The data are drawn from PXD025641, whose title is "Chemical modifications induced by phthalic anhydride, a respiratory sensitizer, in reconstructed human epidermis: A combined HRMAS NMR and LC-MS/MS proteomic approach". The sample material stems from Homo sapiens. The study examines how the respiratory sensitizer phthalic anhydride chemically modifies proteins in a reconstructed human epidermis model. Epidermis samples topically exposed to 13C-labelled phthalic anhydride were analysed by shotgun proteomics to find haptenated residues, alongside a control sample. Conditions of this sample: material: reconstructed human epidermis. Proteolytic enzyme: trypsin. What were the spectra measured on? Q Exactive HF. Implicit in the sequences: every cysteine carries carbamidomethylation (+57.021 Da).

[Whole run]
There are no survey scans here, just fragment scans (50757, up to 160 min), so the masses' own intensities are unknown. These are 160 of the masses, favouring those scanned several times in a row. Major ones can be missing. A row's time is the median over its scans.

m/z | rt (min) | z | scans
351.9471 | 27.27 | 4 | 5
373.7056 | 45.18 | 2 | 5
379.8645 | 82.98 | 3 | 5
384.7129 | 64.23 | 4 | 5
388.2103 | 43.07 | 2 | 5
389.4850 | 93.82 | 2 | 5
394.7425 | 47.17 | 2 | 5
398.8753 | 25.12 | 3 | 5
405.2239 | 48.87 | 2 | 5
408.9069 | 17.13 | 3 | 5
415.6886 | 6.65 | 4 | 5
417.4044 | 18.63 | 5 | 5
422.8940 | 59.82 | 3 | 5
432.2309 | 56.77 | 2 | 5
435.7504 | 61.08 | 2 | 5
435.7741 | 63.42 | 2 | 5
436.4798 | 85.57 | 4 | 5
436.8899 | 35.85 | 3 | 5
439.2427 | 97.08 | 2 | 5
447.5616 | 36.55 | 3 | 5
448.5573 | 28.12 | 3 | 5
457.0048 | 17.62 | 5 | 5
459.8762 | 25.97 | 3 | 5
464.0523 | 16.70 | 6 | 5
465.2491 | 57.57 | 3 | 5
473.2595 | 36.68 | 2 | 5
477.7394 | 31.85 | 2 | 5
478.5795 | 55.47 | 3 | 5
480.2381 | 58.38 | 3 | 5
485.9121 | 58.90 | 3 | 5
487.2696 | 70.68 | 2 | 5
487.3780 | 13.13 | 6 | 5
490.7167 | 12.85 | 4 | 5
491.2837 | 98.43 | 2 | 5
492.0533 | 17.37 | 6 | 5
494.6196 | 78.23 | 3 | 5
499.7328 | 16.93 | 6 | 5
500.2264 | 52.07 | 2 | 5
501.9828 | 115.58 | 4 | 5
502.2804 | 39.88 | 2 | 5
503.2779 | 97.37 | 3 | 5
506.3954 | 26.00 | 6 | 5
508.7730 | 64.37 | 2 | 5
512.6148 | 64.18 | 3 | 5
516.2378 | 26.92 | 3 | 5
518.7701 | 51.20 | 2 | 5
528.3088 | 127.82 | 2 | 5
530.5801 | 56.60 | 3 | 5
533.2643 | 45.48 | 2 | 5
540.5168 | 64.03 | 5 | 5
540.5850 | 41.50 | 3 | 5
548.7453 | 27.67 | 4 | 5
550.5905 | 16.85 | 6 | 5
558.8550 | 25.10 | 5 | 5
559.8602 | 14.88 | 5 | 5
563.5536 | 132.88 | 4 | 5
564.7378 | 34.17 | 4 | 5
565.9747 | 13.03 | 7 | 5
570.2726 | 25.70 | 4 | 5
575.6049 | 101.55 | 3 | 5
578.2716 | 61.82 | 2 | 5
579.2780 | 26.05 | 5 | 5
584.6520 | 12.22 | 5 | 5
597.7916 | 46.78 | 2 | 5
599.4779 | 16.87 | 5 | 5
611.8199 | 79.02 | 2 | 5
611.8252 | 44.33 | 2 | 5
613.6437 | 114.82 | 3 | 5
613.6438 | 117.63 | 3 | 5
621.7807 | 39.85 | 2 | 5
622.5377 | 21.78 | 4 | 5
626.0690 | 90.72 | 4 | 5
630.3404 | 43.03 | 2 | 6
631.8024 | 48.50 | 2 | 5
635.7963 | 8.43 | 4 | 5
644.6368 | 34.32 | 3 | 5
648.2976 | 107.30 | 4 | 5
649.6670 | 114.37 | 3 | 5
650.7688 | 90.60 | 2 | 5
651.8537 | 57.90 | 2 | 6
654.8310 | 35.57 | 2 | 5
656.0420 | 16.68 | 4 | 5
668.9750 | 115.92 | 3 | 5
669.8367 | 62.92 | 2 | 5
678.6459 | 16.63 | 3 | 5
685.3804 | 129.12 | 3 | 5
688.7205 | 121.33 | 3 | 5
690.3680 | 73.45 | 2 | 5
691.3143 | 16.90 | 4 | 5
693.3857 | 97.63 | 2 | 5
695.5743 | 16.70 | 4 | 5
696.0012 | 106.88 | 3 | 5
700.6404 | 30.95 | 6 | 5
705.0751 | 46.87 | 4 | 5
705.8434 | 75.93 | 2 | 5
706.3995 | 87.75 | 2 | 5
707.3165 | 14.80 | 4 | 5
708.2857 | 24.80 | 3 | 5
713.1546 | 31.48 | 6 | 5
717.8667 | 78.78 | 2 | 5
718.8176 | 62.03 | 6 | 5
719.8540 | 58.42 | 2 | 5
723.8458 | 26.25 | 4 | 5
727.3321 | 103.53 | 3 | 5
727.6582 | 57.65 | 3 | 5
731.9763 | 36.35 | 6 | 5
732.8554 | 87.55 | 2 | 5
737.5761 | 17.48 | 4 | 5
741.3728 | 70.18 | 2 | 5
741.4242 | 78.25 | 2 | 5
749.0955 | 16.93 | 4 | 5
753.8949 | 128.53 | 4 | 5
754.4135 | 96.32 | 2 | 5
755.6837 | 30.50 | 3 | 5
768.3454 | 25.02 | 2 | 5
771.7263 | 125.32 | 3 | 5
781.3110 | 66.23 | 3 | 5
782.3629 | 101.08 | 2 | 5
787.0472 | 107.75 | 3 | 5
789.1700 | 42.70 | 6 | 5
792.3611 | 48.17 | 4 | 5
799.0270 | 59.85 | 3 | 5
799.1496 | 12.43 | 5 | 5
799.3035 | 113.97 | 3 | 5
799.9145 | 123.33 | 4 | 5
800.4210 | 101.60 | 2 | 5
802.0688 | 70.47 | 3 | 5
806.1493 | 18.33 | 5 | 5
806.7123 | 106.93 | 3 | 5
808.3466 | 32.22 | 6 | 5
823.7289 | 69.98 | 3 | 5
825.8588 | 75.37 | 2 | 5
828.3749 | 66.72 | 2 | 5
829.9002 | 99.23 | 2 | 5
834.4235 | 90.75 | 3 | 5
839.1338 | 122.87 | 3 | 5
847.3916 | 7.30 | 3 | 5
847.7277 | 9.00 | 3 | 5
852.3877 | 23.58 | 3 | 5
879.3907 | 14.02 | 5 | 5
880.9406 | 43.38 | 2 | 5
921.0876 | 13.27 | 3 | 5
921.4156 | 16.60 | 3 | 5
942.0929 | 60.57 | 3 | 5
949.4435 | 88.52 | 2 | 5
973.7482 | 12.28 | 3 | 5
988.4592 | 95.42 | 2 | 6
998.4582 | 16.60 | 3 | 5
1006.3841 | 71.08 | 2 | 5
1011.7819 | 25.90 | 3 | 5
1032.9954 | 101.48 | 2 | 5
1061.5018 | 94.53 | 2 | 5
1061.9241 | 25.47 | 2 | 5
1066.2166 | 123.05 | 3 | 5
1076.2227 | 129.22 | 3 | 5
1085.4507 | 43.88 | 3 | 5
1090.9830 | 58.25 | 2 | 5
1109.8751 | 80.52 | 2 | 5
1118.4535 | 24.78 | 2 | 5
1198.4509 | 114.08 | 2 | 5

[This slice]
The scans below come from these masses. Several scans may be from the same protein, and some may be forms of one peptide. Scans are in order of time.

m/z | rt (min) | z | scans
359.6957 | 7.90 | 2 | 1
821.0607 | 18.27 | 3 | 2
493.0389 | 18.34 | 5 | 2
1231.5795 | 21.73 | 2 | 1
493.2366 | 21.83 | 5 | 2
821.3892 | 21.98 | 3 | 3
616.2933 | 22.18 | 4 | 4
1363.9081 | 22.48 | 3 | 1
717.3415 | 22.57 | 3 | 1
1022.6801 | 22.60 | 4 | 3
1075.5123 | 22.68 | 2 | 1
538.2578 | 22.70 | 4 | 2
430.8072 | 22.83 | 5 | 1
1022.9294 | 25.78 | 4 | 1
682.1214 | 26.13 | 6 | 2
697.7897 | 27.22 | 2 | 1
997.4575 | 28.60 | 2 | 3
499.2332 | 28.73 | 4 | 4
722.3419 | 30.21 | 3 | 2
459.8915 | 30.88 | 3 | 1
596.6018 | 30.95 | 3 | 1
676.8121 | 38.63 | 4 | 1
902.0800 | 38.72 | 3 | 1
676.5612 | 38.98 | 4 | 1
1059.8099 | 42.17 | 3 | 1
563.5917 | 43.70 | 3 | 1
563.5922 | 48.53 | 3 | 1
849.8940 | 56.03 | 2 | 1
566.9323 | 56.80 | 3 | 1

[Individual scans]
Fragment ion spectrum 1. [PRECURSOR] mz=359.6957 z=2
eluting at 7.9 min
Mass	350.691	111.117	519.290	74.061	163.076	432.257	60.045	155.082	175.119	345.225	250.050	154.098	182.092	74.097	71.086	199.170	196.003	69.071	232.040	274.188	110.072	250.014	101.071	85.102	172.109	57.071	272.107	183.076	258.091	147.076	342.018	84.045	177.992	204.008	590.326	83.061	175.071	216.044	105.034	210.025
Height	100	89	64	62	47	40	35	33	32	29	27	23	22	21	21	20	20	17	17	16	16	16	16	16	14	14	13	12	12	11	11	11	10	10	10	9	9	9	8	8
Putative peptide: QASSAVR, 0.99
Labelled peaks:
immonium S	60.045
immonium Q-NH3	84.045
a1	101.071
a2	172.109
y1	175.119
b2-H2O	182.092
b2-NH3	183.076
y2	274.188
y3	345.225
precursor-H2O²⁺	350.691
y4	432.257
y5	519.290
y6	590.326

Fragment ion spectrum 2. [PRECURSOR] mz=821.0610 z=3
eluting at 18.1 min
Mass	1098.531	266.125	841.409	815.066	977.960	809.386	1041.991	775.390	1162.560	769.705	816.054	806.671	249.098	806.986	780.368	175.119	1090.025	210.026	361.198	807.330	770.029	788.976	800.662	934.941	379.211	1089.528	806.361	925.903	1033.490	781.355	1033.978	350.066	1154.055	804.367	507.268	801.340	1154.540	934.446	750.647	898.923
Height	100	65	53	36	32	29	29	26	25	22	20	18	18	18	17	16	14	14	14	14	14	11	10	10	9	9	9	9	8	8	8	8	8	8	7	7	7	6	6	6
Putative peptide: HQLQSADSSRHSGTGHGQASSAVR, 0.90
Labelled peaks:
y1	175.119
b2-NH3	249.098
b2	266.125
b3-H2O	361.198
b3	379.211
b4	507.268
b7	780.368
precursor-H2O³⁺	815.066
y17²⁺	841.409
y18²⁺	898.923
y19²⁺	934.446
y19²⁺ M+1	934.941
y20²⁺	977.960
y21²⁺	1041.991
y22-H2O²⁺	1089.528
y22-NH3²⁺	1090.025
y22²⁺	1098.531
y23-NH3²⁺	1154.055
y23²⁺	1162.560

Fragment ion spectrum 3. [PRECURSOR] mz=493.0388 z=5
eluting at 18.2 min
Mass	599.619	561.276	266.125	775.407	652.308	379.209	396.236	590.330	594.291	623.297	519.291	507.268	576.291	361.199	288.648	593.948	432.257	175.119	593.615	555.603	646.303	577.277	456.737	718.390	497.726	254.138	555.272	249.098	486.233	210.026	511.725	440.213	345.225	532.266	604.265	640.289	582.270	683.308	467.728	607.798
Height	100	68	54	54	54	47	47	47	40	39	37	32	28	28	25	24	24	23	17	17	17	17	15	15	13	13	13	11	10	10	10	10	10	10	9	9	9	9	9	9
The same neutral mass as scan 2, at another charge and at about the same time. The peaks in common include that scan's b2, b3, b4 and y1.
Putative peptide: HQLQSADSSRHSGTGHGQASSAVR, 0.99
Labelled peaks:
y1	175.119
b2-NH3	249.098
b4²⁺	254.138
b2	266.125
b5-H2O²⁺	288.648
y3	345.225
b3-H2O	361.199
b3	379.209
y4	432.257
y9²⁺	456.737
b4	507.268
y5	519.291
y16³⁺	532.266
y12-H2O²⁺	555.272
y17³⁺	561.276
b5-H2O	576.291
b5-NH3	577.277
y6	590.330
y18³⁺	599.619
y13²⁺	607.798
y19³⁺	623.297
y20³⁺	652.308
y7	718.390
y8	775.407

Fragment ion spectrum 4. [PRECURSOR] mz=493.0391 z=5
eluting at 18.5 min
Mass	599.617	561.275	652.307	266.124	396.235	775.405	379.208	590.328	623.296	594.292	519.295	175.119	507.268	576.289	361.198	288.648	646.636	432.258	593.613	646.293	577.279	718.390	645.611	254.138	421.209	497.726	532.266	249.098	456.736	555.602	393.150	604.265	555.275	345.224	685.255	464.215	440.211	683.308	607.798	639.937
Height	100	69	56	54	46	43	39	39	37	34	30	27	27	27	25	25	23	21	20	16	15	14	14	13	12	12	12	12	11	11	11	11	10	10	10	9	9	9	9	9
The same precursor as scan 3 and at about the same time. Shared peaks include scan 3's y8, y9²⁺, y13²⁺, y16³⁺, y17³⁺, y18³⁺, y19³⁺ and y20³⁺.
Putative peptide: HQLQSADSSRHSGTGHGQASSAVR, 0.99
Labelled peaks:
y1	175.119
b2-NH3	249.098
b4²⁺	254.138
b2	266.124
b5-H2O²⁺	288.648
y3	345.224
b3-H2O	361.198
b3	379.208
y4	432.258
y9²⁺	456.736
b4	507.268
y16³⁺	532.266
y12-H2O²⁺	555.275
y17³⁺	561.275
b5-H2O	576.289
b5-NH3	577.279
y6	590.328
y18³⁺	599.617
y13²⁺	607.798
y19³⁺	623.296
y20³⁺	652.307
y7	718.390
y8	775.405

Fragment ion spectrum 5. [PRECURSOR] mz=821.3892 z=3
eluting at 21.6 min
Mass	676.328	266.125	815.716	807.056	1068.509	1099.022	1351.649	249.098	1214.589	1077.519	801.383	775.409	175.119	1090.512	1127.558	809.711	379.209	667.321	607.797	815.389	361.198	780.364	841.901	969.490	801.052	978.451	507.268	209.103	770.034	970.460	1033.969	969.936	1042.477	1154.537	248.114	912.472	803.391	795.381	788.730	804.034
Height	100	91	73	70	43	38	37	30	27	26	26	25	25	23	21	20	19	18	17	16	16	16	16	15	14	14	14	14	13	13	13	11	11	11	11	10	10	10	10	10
Putative peptide: HQLQSADSSR[Deamidated]HSGTGHGQASSAVR, 0.40; else something unlisted, 0.60
Labelled peaks:
y1	175.119
b2-H2O	248.114
b2-NH3	249.098
b2	266.125
b3-H2O	361.198
b3	379.209
b4	507.268
y13²⁺	607.797
y14-H2O²⁺	667.321
y14²⁺	676.328
y8	775.409
b7	780.364
precursor-H2O³⁺	815.389
precursor-NH3³⁺	815.716
y17²⁺	841.901
y9	912.472
y10	969.490
y20-NH3²⁺	969.936
y20²⁺	978.451
y21-NH3²⁺	1033.969
y21²⁺	1042.477
y22-NH3²⁺	1090.512
y22²⁺	1099.022
y12	1127.558
y23-NH3²⁺	1154.537
y13	1214.589
y14	1351.649

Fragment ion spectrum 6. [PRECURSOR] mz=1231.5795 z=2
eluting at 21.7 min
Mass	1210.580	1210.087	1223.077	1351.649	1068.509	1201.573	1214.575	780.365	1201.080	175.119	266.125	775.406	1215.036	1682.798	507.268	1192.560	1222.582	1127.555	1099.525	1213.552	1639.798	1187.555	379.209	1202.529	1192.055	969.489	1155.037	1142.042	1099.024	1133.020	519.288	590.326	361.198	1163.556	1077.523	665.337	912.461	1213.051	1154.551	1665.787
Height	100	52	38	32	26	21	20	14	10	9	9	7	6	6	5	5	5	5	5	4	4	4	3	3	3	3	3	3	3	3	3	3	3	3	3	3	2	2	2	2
Against scan 2, the neutral mass is about 0.98 Da heavier. The peaks in common include scan 2's b2, b3, b4, b7 and y1. Moved by the same mass, divided by the ion's charge: that scan's y22²⁺ to 1099.024.
Putative peptide: HQLQSADSSR[Deamidated]HSGTGHGQASSAVR, 0.90
Labelled peaks:
y1	175.119
b2	266.125
b3-H2O	361.198
b3	379.209
b4	507.268
y5	519.288
y6	590.326
b6	665.337
y8	775.406
b7	780.365
y9	912.461
y10	969.489
y22²⁺	1099.024
y22²⁺ M+1	1099.525
y12	1127.555
precursor-H2O²⁺	1222.582
precursor-NH3²⁺	1223.077
y14	1351.649
y17	1682.798

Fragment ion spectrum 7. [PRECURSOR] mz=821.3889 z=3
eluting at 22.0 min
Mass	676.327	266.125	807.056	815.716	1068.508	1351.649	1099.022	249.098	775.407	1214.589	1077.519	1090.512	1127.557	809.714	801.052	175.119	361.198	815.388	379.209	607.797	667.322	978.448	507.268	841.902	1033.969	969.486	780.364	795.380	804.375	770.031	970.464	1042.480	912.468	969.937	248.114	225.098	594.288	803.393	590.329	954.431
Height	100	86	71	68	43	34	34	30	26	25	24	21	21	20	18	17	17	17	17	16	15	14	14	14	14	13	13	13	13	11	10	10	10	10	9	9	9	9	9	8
The same neutral mass as scan 6, at another charge and at about the same time. Recurring here: that scan's y1, y6, y8, y9, y10, y12, y14 and y22²⁺.
Putative peptide: HQLQSADSSR[Deamidated]HSGTGHGQASSAVR, 0.90
Labelled peaks:
y1	175.119
HS internal	225.098
b2-H2O	248.114
b2-NH3	249.098
b2	266.125
b3-H2O	361.198
b3	379.209
b4	507.268
y6	590.329
y13²⁺	607.797
y14-H2O²⁺	667.322
y14²⁺	676.327
y8	775.407
b7	780.364
precursor-H2O³⁺	815.388
precursor-NH3³⁺	815.716
y17²⁺	841.902
y9	912.468
b9	954.431
y10	969.486
y20-NH3²⁺	969.937
y20²⁺	978.448
y21-NH3²⁺	1033.969
y21²⁺	1042.480
y22-NH3²⁺	1090.512
y22²⁺	1099.022
y12	1127.557
y13	1214.589
y14	1351.649

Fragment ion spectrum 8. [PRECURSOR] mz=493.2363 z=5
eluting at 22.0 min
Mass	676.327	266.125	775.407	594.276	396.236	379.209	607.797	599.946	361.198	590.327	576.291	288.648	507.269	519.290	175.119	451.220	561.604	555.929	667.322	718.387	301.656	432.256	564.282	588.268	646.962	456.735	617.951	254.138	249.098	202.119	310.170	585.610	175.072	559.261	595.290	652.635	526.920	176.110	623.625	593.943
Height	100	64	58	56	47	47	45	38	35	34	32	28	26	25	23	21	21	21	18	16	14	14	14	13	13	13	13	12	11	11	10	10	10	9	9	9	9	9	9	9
The same neutral mass as scan 7, at another charge and at about the same time. Shared peaks include scan 7's b2, b3, b4, y1, y6, y8, y13²⁺ and y14²⁺.
Putative peptide: HQLQSADSSR[Deamidated]HSGTGHGQASSAVR, 0.85; else something unlisted, 0.15
Labelled peaks:
SS internal	175.072
y1	175.119
b2-NH3	249.098
b4²⁺	254.138
b2	266.125
b5-H2O²⁺	288.648
b3-H2O	361.198
b3	379.209
y4	432.256
y14³⁺	451.220
y9²⁺	456.735
b4	507.269
y5	519.290
y17³⁺	561.604
y12²⁺	564.282
b5-H2O	576.291
y6	590.327
y18³⁺	599.946
y13²⁺	607.797
y19³⁺	623.625
y20³⁺	652.635
y14-H2O²⁺	667.322
y14²⁺	676.327
y7	718.387
y8	775.407

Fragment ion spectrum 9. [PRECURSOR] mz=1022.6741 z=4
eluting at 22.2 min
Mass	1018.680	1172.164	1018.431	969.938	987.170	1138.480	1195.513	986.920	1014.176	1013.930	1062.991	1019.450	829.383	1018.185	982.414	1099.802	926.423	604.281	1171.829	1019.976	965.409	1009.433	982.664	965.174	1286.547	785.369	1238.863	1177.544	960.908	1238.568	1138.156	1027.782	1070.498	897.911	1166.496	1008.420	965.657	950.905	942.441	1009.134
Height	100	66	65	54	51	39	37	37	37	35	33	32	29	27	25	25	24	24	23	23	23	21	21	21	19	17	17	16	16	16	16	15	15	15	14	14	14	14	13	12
Putative peptide: GSSGSQATDSEGHSEDSDTQSVSGHGQAGHHQQSHQESAR, 0.90
Labelled peaks:
y10²⁺	604.281
y22³⁺	785.369
y15²⁺	829.383
y16²⁺	897.911
y17²⁺	926.423
y8	942.441
y18²⁺	969.938
precursor-H2O⁴⁺	1018.185
precursor-NH3⁴⁺	1018.431
precursor-NH3⁴⁺ M+1	1018.680
y29³⁺	1027.782
y20²⁺	1062.991
y9	1070.498
y31³⁺	1099.802
y32³⁺	1138.156
y33³⁺	1171.829
y33³⁺ M+1	1172.164
y22²⁺	1177.544
y34³⁺	1195.513

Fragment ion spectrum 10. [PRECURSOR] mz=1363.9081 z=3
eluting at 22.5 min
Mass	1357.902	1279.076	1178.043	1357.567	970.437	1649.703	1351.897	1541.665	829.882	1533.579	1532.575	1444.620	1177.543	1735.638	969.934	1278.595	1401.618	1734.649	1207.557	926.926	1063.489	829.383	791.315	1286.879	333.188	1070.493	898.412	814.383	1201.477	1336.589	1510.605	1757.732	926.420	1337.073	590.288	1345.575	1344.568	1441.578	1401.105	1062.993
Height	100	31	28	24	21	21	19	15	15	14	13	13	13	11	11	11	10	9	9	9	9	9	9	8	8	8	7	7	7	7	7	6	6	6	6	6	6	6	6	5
Putative peptide: GSSGSQATDSEGHSEDSDTQ[Deamidated]SVSGHGQAGHHQQSHQESAR via the M+1 peak, 0.80; else GSSGSQATDSEGHSEDSDTQSVSGHGQ[Deamidated]AGHHQQSHQESAR via the M+1 peak, 0.10
Labelled peaks, assuming the first:
y3	333.188
y5	590.288
b9	791.315
y7	814.383
y15²⁺	829.383
y15²⁺ M+1	829.882
y17²⁺	926.420
y17²⁺ M+1	926.926
y18²⁺	969.934
y18²⁺ M+1	970.437
y20²⁺	1062.993
y20²⁺ M+1	1063.489
y9	1070.493
y22²⁺	1178.043
b13	1201.477
y10	1207.557
y24²⁺	1279.076
y25²⁺	1336.589
y39³⁺	1344.568
precursor-H2O³⁺	1357.567
precursor-NH3³⁺	1357.902
y26²⁺	1401.105
y12	1401.618
b30²⁺	1441.578
y27²⁺	1444.620
b16	1532.575
b16 M+1	1533.579
y29²⁺	1541.665
y31²⁺	1649.703
b18	1734.649
b18 M+1	1735.638
y33²⁺	1757.732

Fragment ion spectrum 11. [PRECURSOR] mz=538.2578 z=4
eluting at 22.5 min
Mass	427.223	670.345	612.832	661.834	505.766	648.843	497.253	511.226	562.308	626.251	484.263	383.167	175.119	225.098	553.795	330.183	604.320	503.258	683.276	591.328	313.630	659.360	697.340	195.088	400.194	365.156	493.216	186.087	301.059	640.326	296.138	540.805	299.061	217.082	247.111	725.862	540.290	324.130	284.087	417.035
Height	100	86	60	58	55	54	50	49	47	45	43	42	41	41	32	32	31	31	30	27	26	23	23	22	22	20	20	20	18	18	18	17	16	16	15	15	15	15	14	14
Putative peptide: HSASQDGQDTIR[Deamidated]GHPGSSRR, 0.90
Labelled peaks:
y1	175.119
GQ internal	186.087
GH internal	195.088
DT internal	217.082
b2	225.098
b5-H2O²⁺	247.111
b3	296.138
b6²⁺	313.630
y6²⁺	330.183
b4-H2O	365.156
b4	383.167
y8²⁺	427.223
b5-H2O	493.216
y9-NH3²⁺	497.253
y9²⁺	505.766
b5	511.226
y10-NH3²⁺	553.795
y5	562.308
y11-NH3²⁺	604.320
y11²⁺	612.832
b6	626.251
y6	659.360
y12-NH3²⁺	661.834
y12²⁺	670.345
b7	683.276
y13-NH3²⁺	725.862

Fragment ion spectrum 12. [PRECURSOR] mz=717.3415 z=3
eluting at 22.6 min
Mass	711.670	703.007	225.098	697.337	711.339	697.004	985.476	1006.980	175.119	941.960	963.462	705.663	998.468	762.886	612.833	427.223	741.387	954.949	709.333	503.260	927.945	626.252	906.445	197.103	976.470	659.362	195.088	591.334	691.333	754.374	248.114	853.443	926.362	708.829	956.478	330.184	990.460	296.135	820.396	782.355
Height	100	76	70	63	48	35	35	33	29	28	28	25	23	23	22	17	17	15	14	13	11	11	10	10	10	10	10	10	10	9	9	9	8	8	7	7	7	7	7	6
Putative peptide: HSASQDGQDTIR[Deamidated]GHPGSSRR, 0.40; else something unlisted, 0.60
Labelled peaks:
y1	175.119
GH internal	195.088
a2	197.103
b2	225.098
b3	296.135
y6²⁺	330.184
y8²⁺	427.223
y11²⁺	612.833
b6	626.252
y6	659.362
precursor-H2O³⁺	711.339
precursor-NH3³⁺	711.670
y14-NH3²⁺	754.374
y14²⁺	762.886
y15²⁺	820.396
y8	853.443
b9	926.362
y17²⁺	927.945
y18-NH3²⁺	954.949
y18²⁺	963.462
y19-NH3²⁺	998.468
y19²⁺	1006.980

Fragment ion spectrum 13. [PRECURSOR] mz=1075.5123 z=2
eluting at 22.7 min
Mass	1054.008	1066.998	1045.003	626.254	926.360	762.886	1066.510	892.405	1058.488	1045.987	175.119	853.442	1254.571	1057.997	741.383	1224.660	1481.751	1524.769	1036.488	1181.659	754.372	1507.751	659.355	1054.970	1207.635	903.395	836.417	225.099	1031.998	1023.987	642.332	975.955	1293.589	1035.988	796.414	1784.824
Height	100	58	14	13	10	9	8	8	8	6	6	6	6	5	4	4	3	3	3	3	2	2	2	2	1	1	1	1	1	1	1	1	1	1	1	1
Putative peptide: HSASQDGQDTIR[Deamidated]GHPGSSRR, 0.40; else something unlisted, 0.60
Labelled peaks:
y1	175.119
b2	225.099
b6	626.254
y6-NH3	642.332
y6	659.355
y14-NH3²⁺	754.372
y14²⁺	762.886
y7	796.414
y8-NH3	836.417
y8	853.442
b9	926.360
precursor-H2O²⁺	1066.510
precursor-NH3²⁺	1066.998
y11-NH3	1207.635
y11	1224.660
y14-NH3	1507.751
y14	1524.769

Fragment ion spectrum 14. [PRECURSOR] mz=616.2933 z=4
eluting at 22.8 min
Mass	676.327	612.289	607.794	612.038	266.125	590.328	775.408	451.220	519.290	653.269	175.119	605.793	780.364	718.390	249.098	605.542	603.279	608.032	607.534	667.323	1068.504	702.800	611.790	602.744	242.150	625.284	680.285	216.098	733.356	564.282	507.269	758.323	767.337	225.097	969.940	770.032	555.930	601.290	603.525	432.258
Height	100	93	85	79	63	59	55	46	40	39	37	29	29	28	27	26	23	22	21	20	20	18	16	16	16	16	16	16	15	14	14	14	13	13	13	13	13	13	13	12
The same neutral mass as scan 6, in a different charge state. Shared peaks include scan 6's b2, b4, b7, y1, y5, y6 and y8.
Putative peptide: HQLQSADSSR[Deamidated]HSGTGHGQASSAVR, 0.85; else something unlisted, 0.15
Labelled peaks:
y1	175.119
QS internal	216.098
HS internal	225.097
QL internal	242.150
b2-NH3	249.098
b2	266.125
y4	432.258
y14³⁺	451.220
b4	507.269
y5	519.290
y12²⁺	564.282
y6	590.328
y13²⁺	607.794
precursor-H2O⁴⁺	611.790
precursor-NH3⁴⁺	612.038
precursor-NH3⁴⁺ M+1	612.289
y14-H2O²⁺	667.323
y14²⁺	676.327
y7	718.390
b15-NH3²⁺	767.337
y8	775.408
b7	780.364
y20-NH3²⁺	969.940

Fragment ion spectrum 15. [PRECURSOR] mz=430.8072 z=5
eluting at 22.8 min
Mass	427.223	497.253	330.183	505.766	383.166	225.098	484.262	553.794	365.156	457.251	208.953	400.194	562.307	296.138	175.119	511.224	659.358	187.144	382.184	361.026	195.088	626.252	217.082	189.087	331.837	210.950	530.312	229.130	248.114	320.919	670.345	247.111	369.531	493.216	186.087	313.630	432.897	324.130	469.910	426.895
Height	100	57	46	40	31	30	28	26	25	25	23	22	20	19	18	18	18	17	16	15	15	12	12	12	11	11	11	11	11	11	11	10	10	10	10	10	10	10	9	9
Same neutral mass as scan 11, in a different charge state and at about the same time. Shared peaks include that scan's b6²⁺, y1, y5, y6, y6²⁺, y8²⁺, y9²⁺ and y12²⁺.
Putative peptide: HSASQDGQDTIR[Deamidated]GHPGSSRR, 0.90
Labelled peaks:
y1	175.119
GQ internal	186.087
DT-CO internal	189.087
GH internal	195.088
DT internal	217.082
b2	225.098
b5-H2O²⁺	247.111
b3	296.138
b6²⁺	313.630
y6²⁺	330.183
b4-H2O	365.156
b4	383.166
y8²⁺	427.223
b5-H2O	493.216
y9-NH3²⁺	497.253
y9²⁺	505.766
b5	511.224
y10-NH3²⁺	553.794
y5	562.307
b6	626.252
y6	659.358
y12²⁺	670.345

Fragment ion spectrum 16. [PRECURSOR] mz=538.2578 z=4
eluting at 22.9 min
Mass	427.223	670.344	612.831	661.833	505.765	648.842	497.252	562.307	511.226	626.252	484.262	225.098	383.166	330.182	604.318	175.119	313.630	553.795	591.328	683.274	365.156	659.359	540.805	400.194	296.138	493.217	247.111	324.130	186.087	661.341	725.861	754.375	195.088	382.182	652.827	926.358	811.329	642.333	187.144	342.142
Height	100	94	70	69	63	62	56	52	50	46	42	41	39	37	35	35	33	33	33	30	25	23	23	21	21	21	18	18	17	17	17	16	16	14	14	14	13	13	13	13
Same precursor as scan 11 and at about the same time. Shared peaks include that scan's y1, y5, y6, y6²⁺, y8²⁺, y9²⁺, y11²⁺ and y12²⁺.
Putative peptide: HSASQDGQDTIR[Deamidated]GHPGSSRR, 0.90
Labelled peaks:
y1	175.119
GQ internal	186.087
GH internal	195.088
b2	225.098
b5-H2O²⁺	247.111
b3	296.138
b6²⁺	313.630
y6²⁺	330.182
b7²⁺	342.142
b4-H2O	365.156
b4	383.166
y8²⁺	427.223
b5-H2O	493.217
y9-NH3²⁺	497.252
y9²⁺	505.765
b5	511.226
y10-NH3²⁺	553.795
y5	562.307
y11-NH3²⁺	604.318
y11²⁺	612.831
b6	626.252
y6-NH3	642.333
y6	659.359
y12-H2O²⁺	661.341
y12-NH3²⁺	661.833
y12²⁺	670.344
b7	683.274
y13-NH3²⁺	725.861
y14-NH3²⁺	754.375
b8	811.329
b9	926.358

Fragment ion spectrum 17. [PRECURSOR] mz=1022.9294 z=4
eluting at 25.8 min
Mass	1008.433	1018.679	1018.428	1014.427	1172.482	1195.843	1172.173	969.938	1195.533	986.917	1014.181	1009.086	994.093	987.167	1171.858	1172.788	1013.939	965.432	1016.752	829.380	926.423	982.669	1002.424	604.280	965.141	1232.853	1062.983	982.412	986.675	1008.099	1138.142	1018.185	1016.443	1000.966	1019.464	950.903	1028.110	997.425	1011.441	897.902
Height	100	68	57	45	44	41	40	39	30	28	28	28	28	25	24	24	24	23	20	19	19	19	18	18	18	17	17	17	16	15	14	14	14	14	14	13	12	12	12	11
Putative peptide: GSSGSQATDSEGHSEDSDTQSVSGHGQAGHHQQSHQESAR via the M+1 peak, 0.55; else something unlisted, 0.45
Labelled peaks:
y10²⁺	604.280
y15²⁺	829.380
y16²⁺	897.902
y17²⁺	926.423
y18²⁺	969.938
precursor-H2O⁴⁺	1018.185
precursor-NH3⁴⁺	1018.428
precursor-NH3⁴⁺ M+1	1018.679
y19²⁺	1019.464
y20²⁺	1062.983
y32³⁺	1138.142

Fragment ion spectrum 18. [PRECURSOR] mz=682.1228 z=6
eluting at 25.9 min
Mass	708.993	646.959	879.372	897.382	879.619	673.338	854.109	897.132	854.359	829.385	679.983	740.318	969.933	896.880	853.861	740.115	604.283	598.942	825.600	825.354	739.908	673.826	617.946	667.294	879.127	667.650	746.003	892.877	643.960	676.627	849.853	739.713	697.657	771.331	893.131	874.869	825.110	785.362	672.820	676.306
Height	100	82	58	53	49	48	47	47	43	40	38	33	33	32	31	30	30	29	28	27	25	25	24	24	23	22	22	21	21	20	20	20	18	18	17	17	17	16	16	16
The same neutral mass as scan 9, in a different charge state, but 4 min later. Recurring here: scan 9's y10²⁺, y15²⁺, y18²⁺ and y22³⁺.
Putative peptide: GSSGSQATDSEGHSEDSDTQSVSGHGQAGHHQQSHQESAR, 0.60; else something unlisted, 0.40
Labelled peaks:
y16³⁺	598.942
y10²⁺	604.283
y17³⁺	617.946
y18³⁺	646.959
y11²⁺	672.820
y19³⁺	679.983
y20³⁺	708.993
y22³⁺	785.362
y15²⁺	829.385
y18²⁺	969.933

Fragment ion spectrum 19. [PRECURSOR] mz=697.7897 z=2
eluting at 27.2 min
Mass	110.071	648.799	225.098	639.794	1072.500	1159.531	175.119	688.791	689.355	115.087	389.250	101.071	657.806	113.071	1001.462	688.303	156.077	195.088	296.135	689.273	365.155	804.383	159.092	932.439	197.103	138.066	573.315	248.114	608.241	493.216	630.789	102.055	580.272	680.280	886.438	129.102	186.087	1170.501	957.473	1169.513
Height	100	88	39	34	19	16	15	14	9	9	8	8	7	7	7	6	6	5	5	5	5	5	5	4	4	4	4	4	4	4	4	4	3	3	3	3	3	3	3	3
Compared with scan 15, the neutral mass is about 755.43 Da lighter. The peaks in common include that scan's b2, b3 and y1.
Putative peptide: HSAS[Phospho]QDGQDTIR, 0.99
Labelled peaks:
immonium Q	101.071
immonium H	110.071
y1	175.119
GQ internal	186.087
a2	197.103
b2	225.098
b3	296.135
b4-H3PO4	365.155
y3	389.250
b5-H3PO4	493.216
y11-H3PO4²⁺	580.272
b6-H3PO4	608.241
precursor-H3PO4²⁺	648.799
precursor-NH3²⁺	689.273
y6	689.355
y7	804.383
y8	932.439
y9-H3PO4	1001.462
y10-H3PO4	1072.500
y11-H3PO4	1159.531

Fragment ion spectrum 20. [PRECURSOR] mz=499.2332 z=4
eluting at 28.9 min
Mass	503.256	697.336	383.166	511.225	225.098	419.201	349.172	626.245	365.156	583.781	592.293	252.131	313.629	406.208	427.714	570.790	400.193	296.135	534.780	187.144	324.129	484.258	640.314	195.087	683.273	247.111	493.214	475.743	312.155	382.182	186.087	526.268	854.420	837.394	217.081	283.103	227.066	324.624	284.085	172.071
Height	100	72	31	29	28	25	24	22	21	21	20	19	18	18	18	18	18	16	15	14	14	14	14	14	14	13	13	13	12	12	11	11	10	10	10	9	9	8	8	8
Compared with scan 15, this peptide measures about 156.10 Da lighter. Recurring here: that scan's b2, b3, b4, b5, b6 and b6²⁺. Moved by the same mass, divided by the ion's charge: scan 15's y5 to 406.208 (y4 here), y6 to 503.256 (y5 here), y6²⁺ to 252.131 (y5²⁺ here), y8²⁺ to 349.172 (y7²⁺ here), y9²⁺ to 427.714 (y8²⁺ here).
Putative peptide: HSASQDGQDTIR[Deamidated]GHPGSSR, 0.90
Labelled peaks:
GQ internal	186.087
GH internal	195.087
DT internal	217.081
b2	225.098
b5-H2O²⁺	247.111
y5²⁺	252.131
b3	296.135
b6²⁺	313.629
y7²⁺	349.172
b4-H2O	365.156
b4	383.166
y4	406.208
y8-NH3²⁺	419.201
y8²⁺	427.714
y9-NH3²⁺	475.743
y9²⁺	484.258
b5-H2O	493.214
y5	503.256
b5	511.225
y10-NH3²⁺	526.268
y10²⁺	534.780
y11-NH3²⁺	583.781
y11²⁺	592.293
b6	626.245
y6	640.314
b7	683.273
y7	697.336
y8-NH3	837.394
y8	854.420

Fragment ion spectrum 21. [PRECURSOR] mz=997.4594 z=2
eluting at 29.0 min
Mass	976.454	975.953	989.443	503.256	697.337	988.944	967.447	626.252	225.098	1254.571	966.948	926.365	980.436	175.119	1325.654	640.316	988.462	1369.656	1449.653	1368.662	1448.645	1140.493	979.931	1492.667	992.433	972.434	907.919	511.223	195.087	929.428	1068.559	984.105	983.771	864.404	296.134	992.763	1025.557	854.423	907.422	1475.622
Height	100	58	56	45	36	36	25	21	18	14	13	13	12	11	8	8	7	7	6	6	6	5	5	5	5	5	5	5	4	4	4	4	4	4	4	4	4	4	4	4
The same neutral mass as scan 20, at another charge and at about the same time. Recurring here: that scan's b2, b3, b5, b6, y5, y6, y7 and y8.
Putative peptide: HSASQDGQDTIR[Deamidated]GHPGSSR, 0.90
Labelled peaks:
y1	175.119
b2	225.098
b3	296.134
y5	503.256
b5	511.223
b6	626.252
y6	640.316
y7	697.337
y8	854.423
b9	926.365
precursor-NH3²⁺	988.944
precursor-NH3²⁺ M+1	989.443
y10	1068.559
b11	1140.493
y13	1368.662
y13 M+1	1369.656

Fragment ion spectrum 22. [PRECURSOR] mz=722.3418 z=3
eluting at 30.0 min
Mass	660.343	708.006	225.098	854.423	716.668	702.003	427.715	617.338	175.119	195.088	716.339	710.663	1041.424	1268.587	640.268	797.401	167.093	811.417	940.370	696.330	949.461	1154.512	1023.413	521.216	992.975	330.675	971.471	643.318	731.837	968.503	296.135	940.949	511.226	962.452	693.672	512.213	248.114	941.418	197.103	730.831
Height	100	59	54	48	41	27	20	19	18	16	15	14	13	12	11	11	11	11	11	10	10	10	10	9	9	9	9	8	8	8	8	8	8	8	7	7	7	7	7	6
Putative peptide: HSASQDGQDTIRGHP[Oxidation]GSSRR, 0.35; else something unlisted, 0.65
Labelled peaks:
y1	175.119
a2	197.103
b2	225.098
b3	296.135
b5	511.226
precursor-H2O³⁺	716.339
precursor-NH3³⁺	716.668
y18-NH3²⁺	962.452

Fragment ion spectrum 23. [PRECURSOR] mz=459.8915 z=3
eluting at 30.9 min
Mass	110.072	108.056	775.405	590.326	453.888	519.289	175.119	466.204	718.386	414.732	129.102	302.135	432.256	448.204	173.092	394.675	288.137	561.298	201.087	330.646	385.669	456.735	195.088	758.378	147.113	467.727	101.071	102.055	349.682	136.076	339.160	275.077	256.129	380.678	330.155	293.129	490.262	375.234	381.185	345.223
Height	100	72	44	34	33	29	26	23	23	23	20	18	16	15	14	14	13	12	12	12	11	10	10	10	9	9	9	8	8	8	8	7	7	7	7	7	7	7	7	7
Against scan 1, this peptide measures about 659.28 Da heavier. The peaks in common include that scan's y1, y3, y4, y5 and y6.
Putative peptide: [Delta:H(2)C(2)]-HSGTGHGQASSAVR, 0.80; else something unlisted, 0.20
Labelled peaks:
immonium Q	101.071
immonium H	110.072
y1	175.119
GH internal	195.088
b6-H2O²⁺	293.129
b6²⁺	302.135
b7²⁺	330.646
y3	345.223
b8-H2O²⁺	385.669
b8²⁺	394.675
y4	432.256
precursor-H2O³⁺	453.888
y9²⁺	456.735
b5	466.204
y5	519.289
y6	590.326
y7	718.386
y8-NH3	758.378
y8	775.405

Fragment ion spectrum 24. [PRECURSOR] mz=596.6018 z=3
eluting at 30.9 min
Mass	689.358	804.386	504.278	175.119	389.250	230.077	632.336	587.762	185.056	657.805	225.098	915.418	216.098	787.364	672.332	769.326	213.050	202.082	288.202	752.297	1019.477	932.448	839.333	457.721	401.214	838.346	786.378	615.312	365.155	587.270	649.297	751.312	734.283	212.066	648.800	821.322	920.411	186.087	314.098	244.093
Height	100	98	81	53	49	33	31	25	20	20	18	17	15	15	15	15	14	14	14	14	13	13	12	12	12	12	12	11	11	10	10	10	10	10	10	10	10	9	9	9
Against scan 19, this peptide measures about 393.22 Da heavier. Recurring here: scan 19's y1, y3, y6, y7 and y8.
Putative peptide: DNSR[Deamidated]HSASQDGQDTIR, 0.90
Labelled peaks:
y1	175.119
GQ internal	186.087
a2	202.082
b2-H2O	212.066
b2-NH3	213.050
SQ internal	216.098
HS internal	225.098
b2	230.077
QD internal	244.093
y2	288.202
y3	389.250
y8-H2O²⁺	457.721
y4	504.278
y5-NH3	615.312
y5	632.336
y12-H2O²⁺	648.800
y12-NH3²⁺	649.297
y12²⁺	657.805
y6-NH3	672.332
y6	689.358
b7-H2O	751.312
b7-NH3	752.297
b7	769.326
y7-H2O	786.378
y7-NH3	787.364
y7	804.386
b8-H2O	838.346
b8-NH3	839.333
y8-NH3	915.418
y8	932.448
y9	1019.477

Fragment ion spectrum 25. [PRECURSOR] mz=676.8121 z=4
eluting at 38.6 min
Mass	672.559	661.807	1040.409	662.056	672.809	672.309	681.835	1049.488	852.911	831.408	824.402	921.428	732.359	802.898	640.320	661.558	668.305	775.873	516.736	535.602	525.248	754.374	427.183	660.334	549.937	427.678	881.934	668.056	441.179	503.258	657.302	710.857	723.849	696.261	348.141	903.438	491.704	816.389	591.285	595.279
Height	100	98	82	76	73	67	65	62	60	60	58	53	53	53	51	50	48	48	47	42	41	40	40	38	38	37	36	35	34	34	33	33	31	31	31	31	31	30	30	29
Putative peptide: QSESSHGWTGPSTGVR[Deamidated]QGSHHEQAR, 0.40; else something unlisted, 0.60
Labelled peaks:
b7-H2O²⁺	348.141
b8-H2O²⁺	441.179
b9-H2O²⁺	491.704
y4	503.258
y9-NH3²⁺	516.736
y9²⁺	525.248
y15³⁺	549.937
y5	640.320
precursor-H2O⁴⁺	672.309
precursor-NH3⁴⁺	672.559
precursor-NH3⁴⁺ M+1	672.809
y12²⁺	681.835
b7-NH3	696.261
y13-NH3²⁺	723.849
y13²⁺	732.359
y14²⁺	775.873
y15²⁺	824.402
y16²⁺	852.911
y17²⁺	903.438
y8	921.428
b10-NH3	1040.409
y9	1049.488

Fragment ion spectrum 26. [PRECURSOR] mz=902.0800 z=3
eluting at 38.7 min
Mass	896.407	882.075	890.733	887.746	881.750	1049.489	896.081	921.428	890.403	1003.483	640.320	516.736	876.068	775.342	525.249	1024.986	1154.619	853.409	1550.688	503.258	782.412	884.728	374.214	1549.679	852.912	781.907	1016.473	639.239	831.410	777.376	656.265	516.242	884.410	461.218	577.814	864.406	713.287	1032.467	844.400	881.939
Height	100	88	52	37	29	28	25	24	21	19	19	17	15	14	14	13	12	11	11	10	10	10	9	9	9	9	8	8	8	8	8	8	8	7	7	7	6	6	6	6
Putative peptide: QSESSHGWTGPSTGVR[Deamidated]QGSHHEQAR, 0.40; else something unlisted, 0.60
Labelled peaks:
y3	374.214
y8²⁺	461.218
y4	503.258
y9-H2O²⁺	516.242
y9-NH3²⁺	516.736
y9²⁺	525.249
b6-NH3	639.239
y5	640.320
b6	656.265
b7	713.287
y6	777.376
y16-NH3²⁺	844.400
y16²⁺	852.912
y16²⁺ M+1	853.409
y7	864.406
precursor-H2O³⁺	896.081
precursor-NH3³⁺	896.407
y8	921.428
y19-NH3²⁺	1016.473
y19²⁺	1024.986
y9-NH3	1032.467
y9	1049.489

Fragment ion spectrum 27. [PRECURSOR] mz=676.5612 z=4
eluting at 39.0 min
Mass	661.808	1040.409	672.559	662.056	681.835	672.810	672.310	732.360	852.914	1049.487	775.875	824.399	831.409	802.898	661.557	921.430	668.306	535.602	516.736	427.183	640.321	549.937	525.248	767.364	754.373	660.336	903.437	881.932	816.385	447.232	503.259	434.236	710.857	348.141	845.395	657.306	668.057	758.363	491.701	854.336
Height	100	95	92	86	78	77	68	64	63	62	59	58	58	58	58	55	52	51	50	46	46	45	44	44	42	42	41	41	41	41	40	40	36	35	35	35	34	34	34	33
Putative peptide: QSESSHGWTGPSTGVRQGSHHEQAR, 0.60; else something unlisted, 0.40
Labelled peaks:
b7-H2O²⁺	348.141
b9-H2O²⁺	491.701
y4	503.259
y9-NH3²⁺	516.736
y9²⁺	525.248
y5	640.321
precursor-NH3⁴⁺	672.310
precursor-NH3⁴⁺ M+1	672.559
precursor-NH3⁴⁺ M+2	672.810
y8	921.430
b10-NH3	1040.409
y9	1049.487

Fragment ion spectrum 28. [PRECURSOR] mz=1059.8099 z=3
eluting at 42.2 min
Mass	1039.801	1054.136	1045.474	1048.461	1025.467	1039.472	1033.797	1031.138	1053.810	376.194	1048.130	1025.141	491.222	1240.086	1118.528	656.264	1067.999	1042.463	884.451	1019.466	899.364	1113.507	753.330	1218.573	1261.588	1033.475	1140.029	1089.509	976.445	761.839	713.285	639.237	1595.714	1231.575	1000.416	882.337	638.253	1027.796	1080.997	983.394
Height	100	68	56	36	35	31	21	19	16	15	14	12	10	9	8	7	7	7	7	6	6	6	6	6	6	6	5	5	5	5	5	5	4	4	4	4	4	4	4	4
Putative peptide: QSESSHGWTGPSTGVRQGSHHEQ[Deamidated]ARDNSR via the M+1 peak, 0.75; else QSESSHGWTGPSTGVRQ[Deamidated]GSHHEQARDNSR via the M+1 peak, 0.10; else something unlisted, 0.15
Labelled peaks, assuming the first:
y3	376.194
y4	491.222
b6-H2O	638.253
b6-NH3	639.237
b6	656.264
b7	713.285
y13-NH3²⁺	753.330
y13²⁺	761.839
b8-NH3	882.337
b8	899.364
y8	976.445
b9-NH3	983.394
b9	1000.416
precursor-NH3³⁺	1053.810
precursor-NH3³⁺ M+1	1054.136
y9	1113.507

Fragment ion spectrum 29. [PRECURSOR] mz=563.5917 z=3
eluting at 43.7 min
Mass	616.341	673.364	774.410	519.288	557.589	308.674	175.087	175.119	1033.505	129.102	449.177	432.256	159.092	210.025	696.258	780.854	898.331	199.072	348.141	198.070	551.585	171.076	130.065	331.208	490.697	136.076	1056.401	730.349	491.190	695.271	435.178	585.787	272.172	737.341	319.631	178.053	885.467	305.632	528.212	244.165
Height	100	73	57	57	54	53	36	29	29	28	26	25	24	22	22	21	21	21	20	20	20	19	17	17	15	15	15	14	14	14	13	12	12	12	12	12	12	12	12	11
Putative peptide: QSESSHGW[Oxidation]TGPSTGVR, 0.75; else something unlisted, 0.25
Labelled peaks:
immonium W	159.092
y1	175.119
b2-NH3	199.072
y6²⁺	308.674
b6-H2O²⁺	319.631
y3	331.208
b7-H2O²⁺	348.141
y4	432.256
b8-H2O²⁺	449.177
y5	519.288
b10-H2O²⁺	528.212
precursor-H2O³⁺	557.589
y11²⁺	585.787
y6	616.341
y7	673.364
b7-H2O	695.271
b7-NH3	696.258
y14²⁺	737.341
y8	774.410
y15²⁺	780.854
b8-NH3	898.331
y10	1033.505
b10-NH3	1056.401

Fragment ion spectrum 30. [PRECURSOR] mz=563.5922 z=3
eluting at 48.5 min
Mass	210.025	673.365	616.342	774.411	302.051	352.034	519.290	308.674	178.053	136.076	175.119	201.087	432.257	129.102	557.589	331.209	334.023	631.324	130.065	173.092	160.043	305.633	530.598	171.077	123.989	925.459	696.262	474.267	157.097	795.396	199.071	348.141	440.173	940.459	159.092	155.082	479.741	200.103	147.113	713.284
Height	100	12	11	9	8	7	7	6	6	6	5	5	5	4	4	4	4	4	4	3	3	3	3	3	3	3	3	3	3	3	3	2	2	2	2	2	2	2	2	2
Putative peptide: QSESSHGW[Oxidation]TGPSTGVR, 0.90
Labelled peaks:
immonium W	159.092
y1	175.119
b2-NH3	199.071
y6²⁺	308.674
y3	331.209
b7-H2O²⁺	348.141
y4	432.257
y9-H2O²⁺	479.741
y5	519.290
precursor-H2O³⁺	557.589
y6	616.342
y7	673.365
b7-NH3	696.262
b7	713.284
y8	774.411

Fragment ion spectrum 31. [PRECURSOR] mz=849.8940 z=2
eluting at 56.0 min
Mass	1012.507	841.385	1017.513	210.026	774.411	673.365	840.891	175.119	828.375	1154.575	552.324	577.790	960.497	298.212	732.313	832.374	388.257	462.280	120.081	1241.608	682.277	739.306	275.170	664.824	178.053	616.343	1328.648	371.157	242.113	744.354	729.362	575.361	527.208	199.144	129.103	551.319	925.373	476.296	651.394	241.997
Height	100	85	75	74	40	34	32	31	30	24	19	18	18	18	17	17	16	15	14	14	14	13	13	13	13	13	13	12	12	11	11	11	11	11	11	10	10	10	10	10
Against scan 30, this peptide measures about 10.02 Da heavier. Shared peaks include scan 30's y1, y6, y7 and y8.
Putative peptide: [Delta:H(2)C(2)]-QSESSHGWTGPSTGVR, 0.90
Labelled peaks:
y1	175.119
b2	242.113
b3	371.157
b5-H2O	527.208
y11²⁺	577.790
y6	616.343
y13²⁺	664.824
y7	673.365
b6	682.277
b7	739.306
y8	774.411
precursor-H2O²⁺	840.891
precursor-NH3²⁺	841.385
b8	925.373
y9	960.497
y10	1017.513
y11	1154.575
y12	1241.608
y13	1328.648

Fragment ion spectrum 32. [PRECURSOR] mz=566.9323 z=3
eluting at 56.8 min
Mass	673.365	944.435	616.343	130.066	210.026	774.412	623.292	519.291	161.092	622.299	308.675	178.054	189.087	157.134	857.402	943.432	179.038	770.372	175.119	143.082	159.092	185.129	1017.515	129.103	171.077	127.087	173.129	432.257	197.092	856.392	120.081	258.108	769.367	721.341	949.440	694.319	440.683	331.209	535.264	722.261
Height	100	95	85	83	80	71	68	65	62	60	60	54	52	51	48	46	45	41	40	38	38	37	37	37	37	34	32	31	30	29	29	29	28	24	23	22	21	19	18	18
The same neutral mass as scan 31, at another charge. Recurring here: scan 31's y1, y6, y7, y8 and y10.
Putative peptide: [Delta:H(2)C(2)]-QSESSHGWTGPSTGVR, 0.80; else something unlisted, 0.20
Labelled peaks:
a1	127.087
immonium W	159.092
y1	175.119
y6²⁺	308.675
y3	331.209
y4	432.257
y5	519.291
y6	616.343
y7	673.365
y8	774.412
y10	1017.515

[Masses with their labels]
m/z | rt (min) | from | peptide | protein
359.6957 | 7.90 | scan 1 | QASSAVR | FLG
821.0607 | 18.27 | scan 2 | HQLQSADSSRHSGTGHGQASSAVR | FLG
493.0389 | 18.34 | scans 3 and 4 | HQLQSADSSRHSGTGHGQASSAVR | FLG
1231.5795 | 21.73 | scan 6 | HQLQSADSSR[Deamidated]HSGTGHGQASSAVR | FLG
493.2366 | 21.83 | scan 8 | HQLQSADSSR[Deamidated]HSGTGHGQASSAVR | FLG
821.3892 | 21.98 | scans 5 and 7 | HQLQSADSSR[Deamidated]HSGTGHGQASSAVR | FLG
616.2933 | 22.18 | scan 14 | HQLQSADSSR[Deamidated]HSGTGHGQASSAVR | FLG
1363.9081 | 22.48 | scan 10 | GSSGSQATDSEGHSEDSDTQ[Deamidated]SVSGHGQAGHHQQSHQESAR via the M+1 peak (uncertain) | FLG
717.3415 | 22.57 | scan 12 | HSASQDGQDTIR[Deamidated]GHPGSSRR (only a guess) | FLG, if the peptide is right
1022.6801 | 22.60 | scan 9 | GSSGSQATDSEGHSEDSDTQSVSGHGQAGHHQQSHQESAR | FLG
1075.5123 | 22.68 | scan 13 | HSASQDGQDTIR[Deamidated]GHPGSSRR (only a guess) | FLG, if the peptide is right
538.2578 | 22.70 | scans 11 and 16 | HSASQDGQDTIR[Deamidated]GHPGSSRR | FLG
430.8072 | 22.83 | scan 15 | HSASQDGQDTIR[Deamidated]GHPGSSRR | FLG
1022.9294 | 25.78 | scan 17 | GSSGSQATDSEGHSEDSDTQSVSGHGQAGHHQQSHQESAR via the M+1 peak (uncertain) | FLG, if the peptide is right
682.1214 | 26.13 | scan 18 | GSSGSQATDSEGHSEDSDTQSVSGHGQAGHHQQSHQESAR (uncertain) | FLG, if the peptide is right
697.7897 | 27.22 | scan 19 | HSAS[Phospho]QDGQDTIR | FLG
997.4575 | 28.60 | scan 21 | HSASQDGQDTIR[Deamidated]GHPGSSR | FLG
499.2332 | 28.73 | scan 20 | HSASQDGQDTIR[Deamidated]GHPGSSR | FLG
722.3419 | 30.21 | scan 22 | HSASQDGQDTIRGHP[Oxidation]GSSRR (only a guess) | FLG, if the peptide is right
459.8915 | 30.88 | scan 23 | [Delta:H(2)C(2)]-HSGTGHGQASSAVR (uncertain) | FLG, if the peptide is right
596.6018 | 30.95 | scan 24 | DNSR[Deamidated]HSASQDGQDTIR | FLG
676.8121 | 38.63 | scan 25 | QSESSHGWTGPSTGVR[Deamidated]QGSHHEQAR (only a guess) | FLG, if the peptide is right
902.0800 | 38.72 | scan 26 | QSESSHGWTGPSTGVR[Deamidated]QGSHHEQAR (only a guess) | FLG, if the peptide is right
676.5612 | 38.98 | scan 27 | QSESSHGWTGPSTGVRQGSHHEQAR (uncertain) | FLG, if the peptide is right
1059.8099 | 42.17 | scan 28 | QSESSHGWTGPSTGVRQGSHHEQ[Deamidated]ARDNSR via the M+1 peak (uncertain) | FLG
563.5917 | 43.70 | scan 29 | QSESSHGW[Oxidation]TGPSTGVR (uncertain) | FLG, if the peptide is right
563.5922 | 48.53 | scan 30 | QSESSHGW[Oxidation]TGPSTGVR | FLG
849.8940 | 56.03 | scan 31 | [Delta:H(2)C(2)]-QSESSHGWTGPSTGVR | FLG
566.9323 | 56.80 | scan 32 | [Delta:H(2)C(2)]-QSESSHGWTGPSTGVR (uncertain) | FLG, if the peptide is right

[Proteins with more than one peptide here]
- Scans 1, 2, 3, 4, 6, 7, 8, 9, 10, 11, 14, 15, 16, 19, 20, 21, 24, 28, 30 and 31: 9 peptides of Filaggrin (FLG, P20930). These scans cover residues 712-735, 741-780 and 802-850 of its 4061 residues. Scans 5, 12, 13, 17, 18, 22, 23, 25, 26, 27, 29 and 32 may belong here too.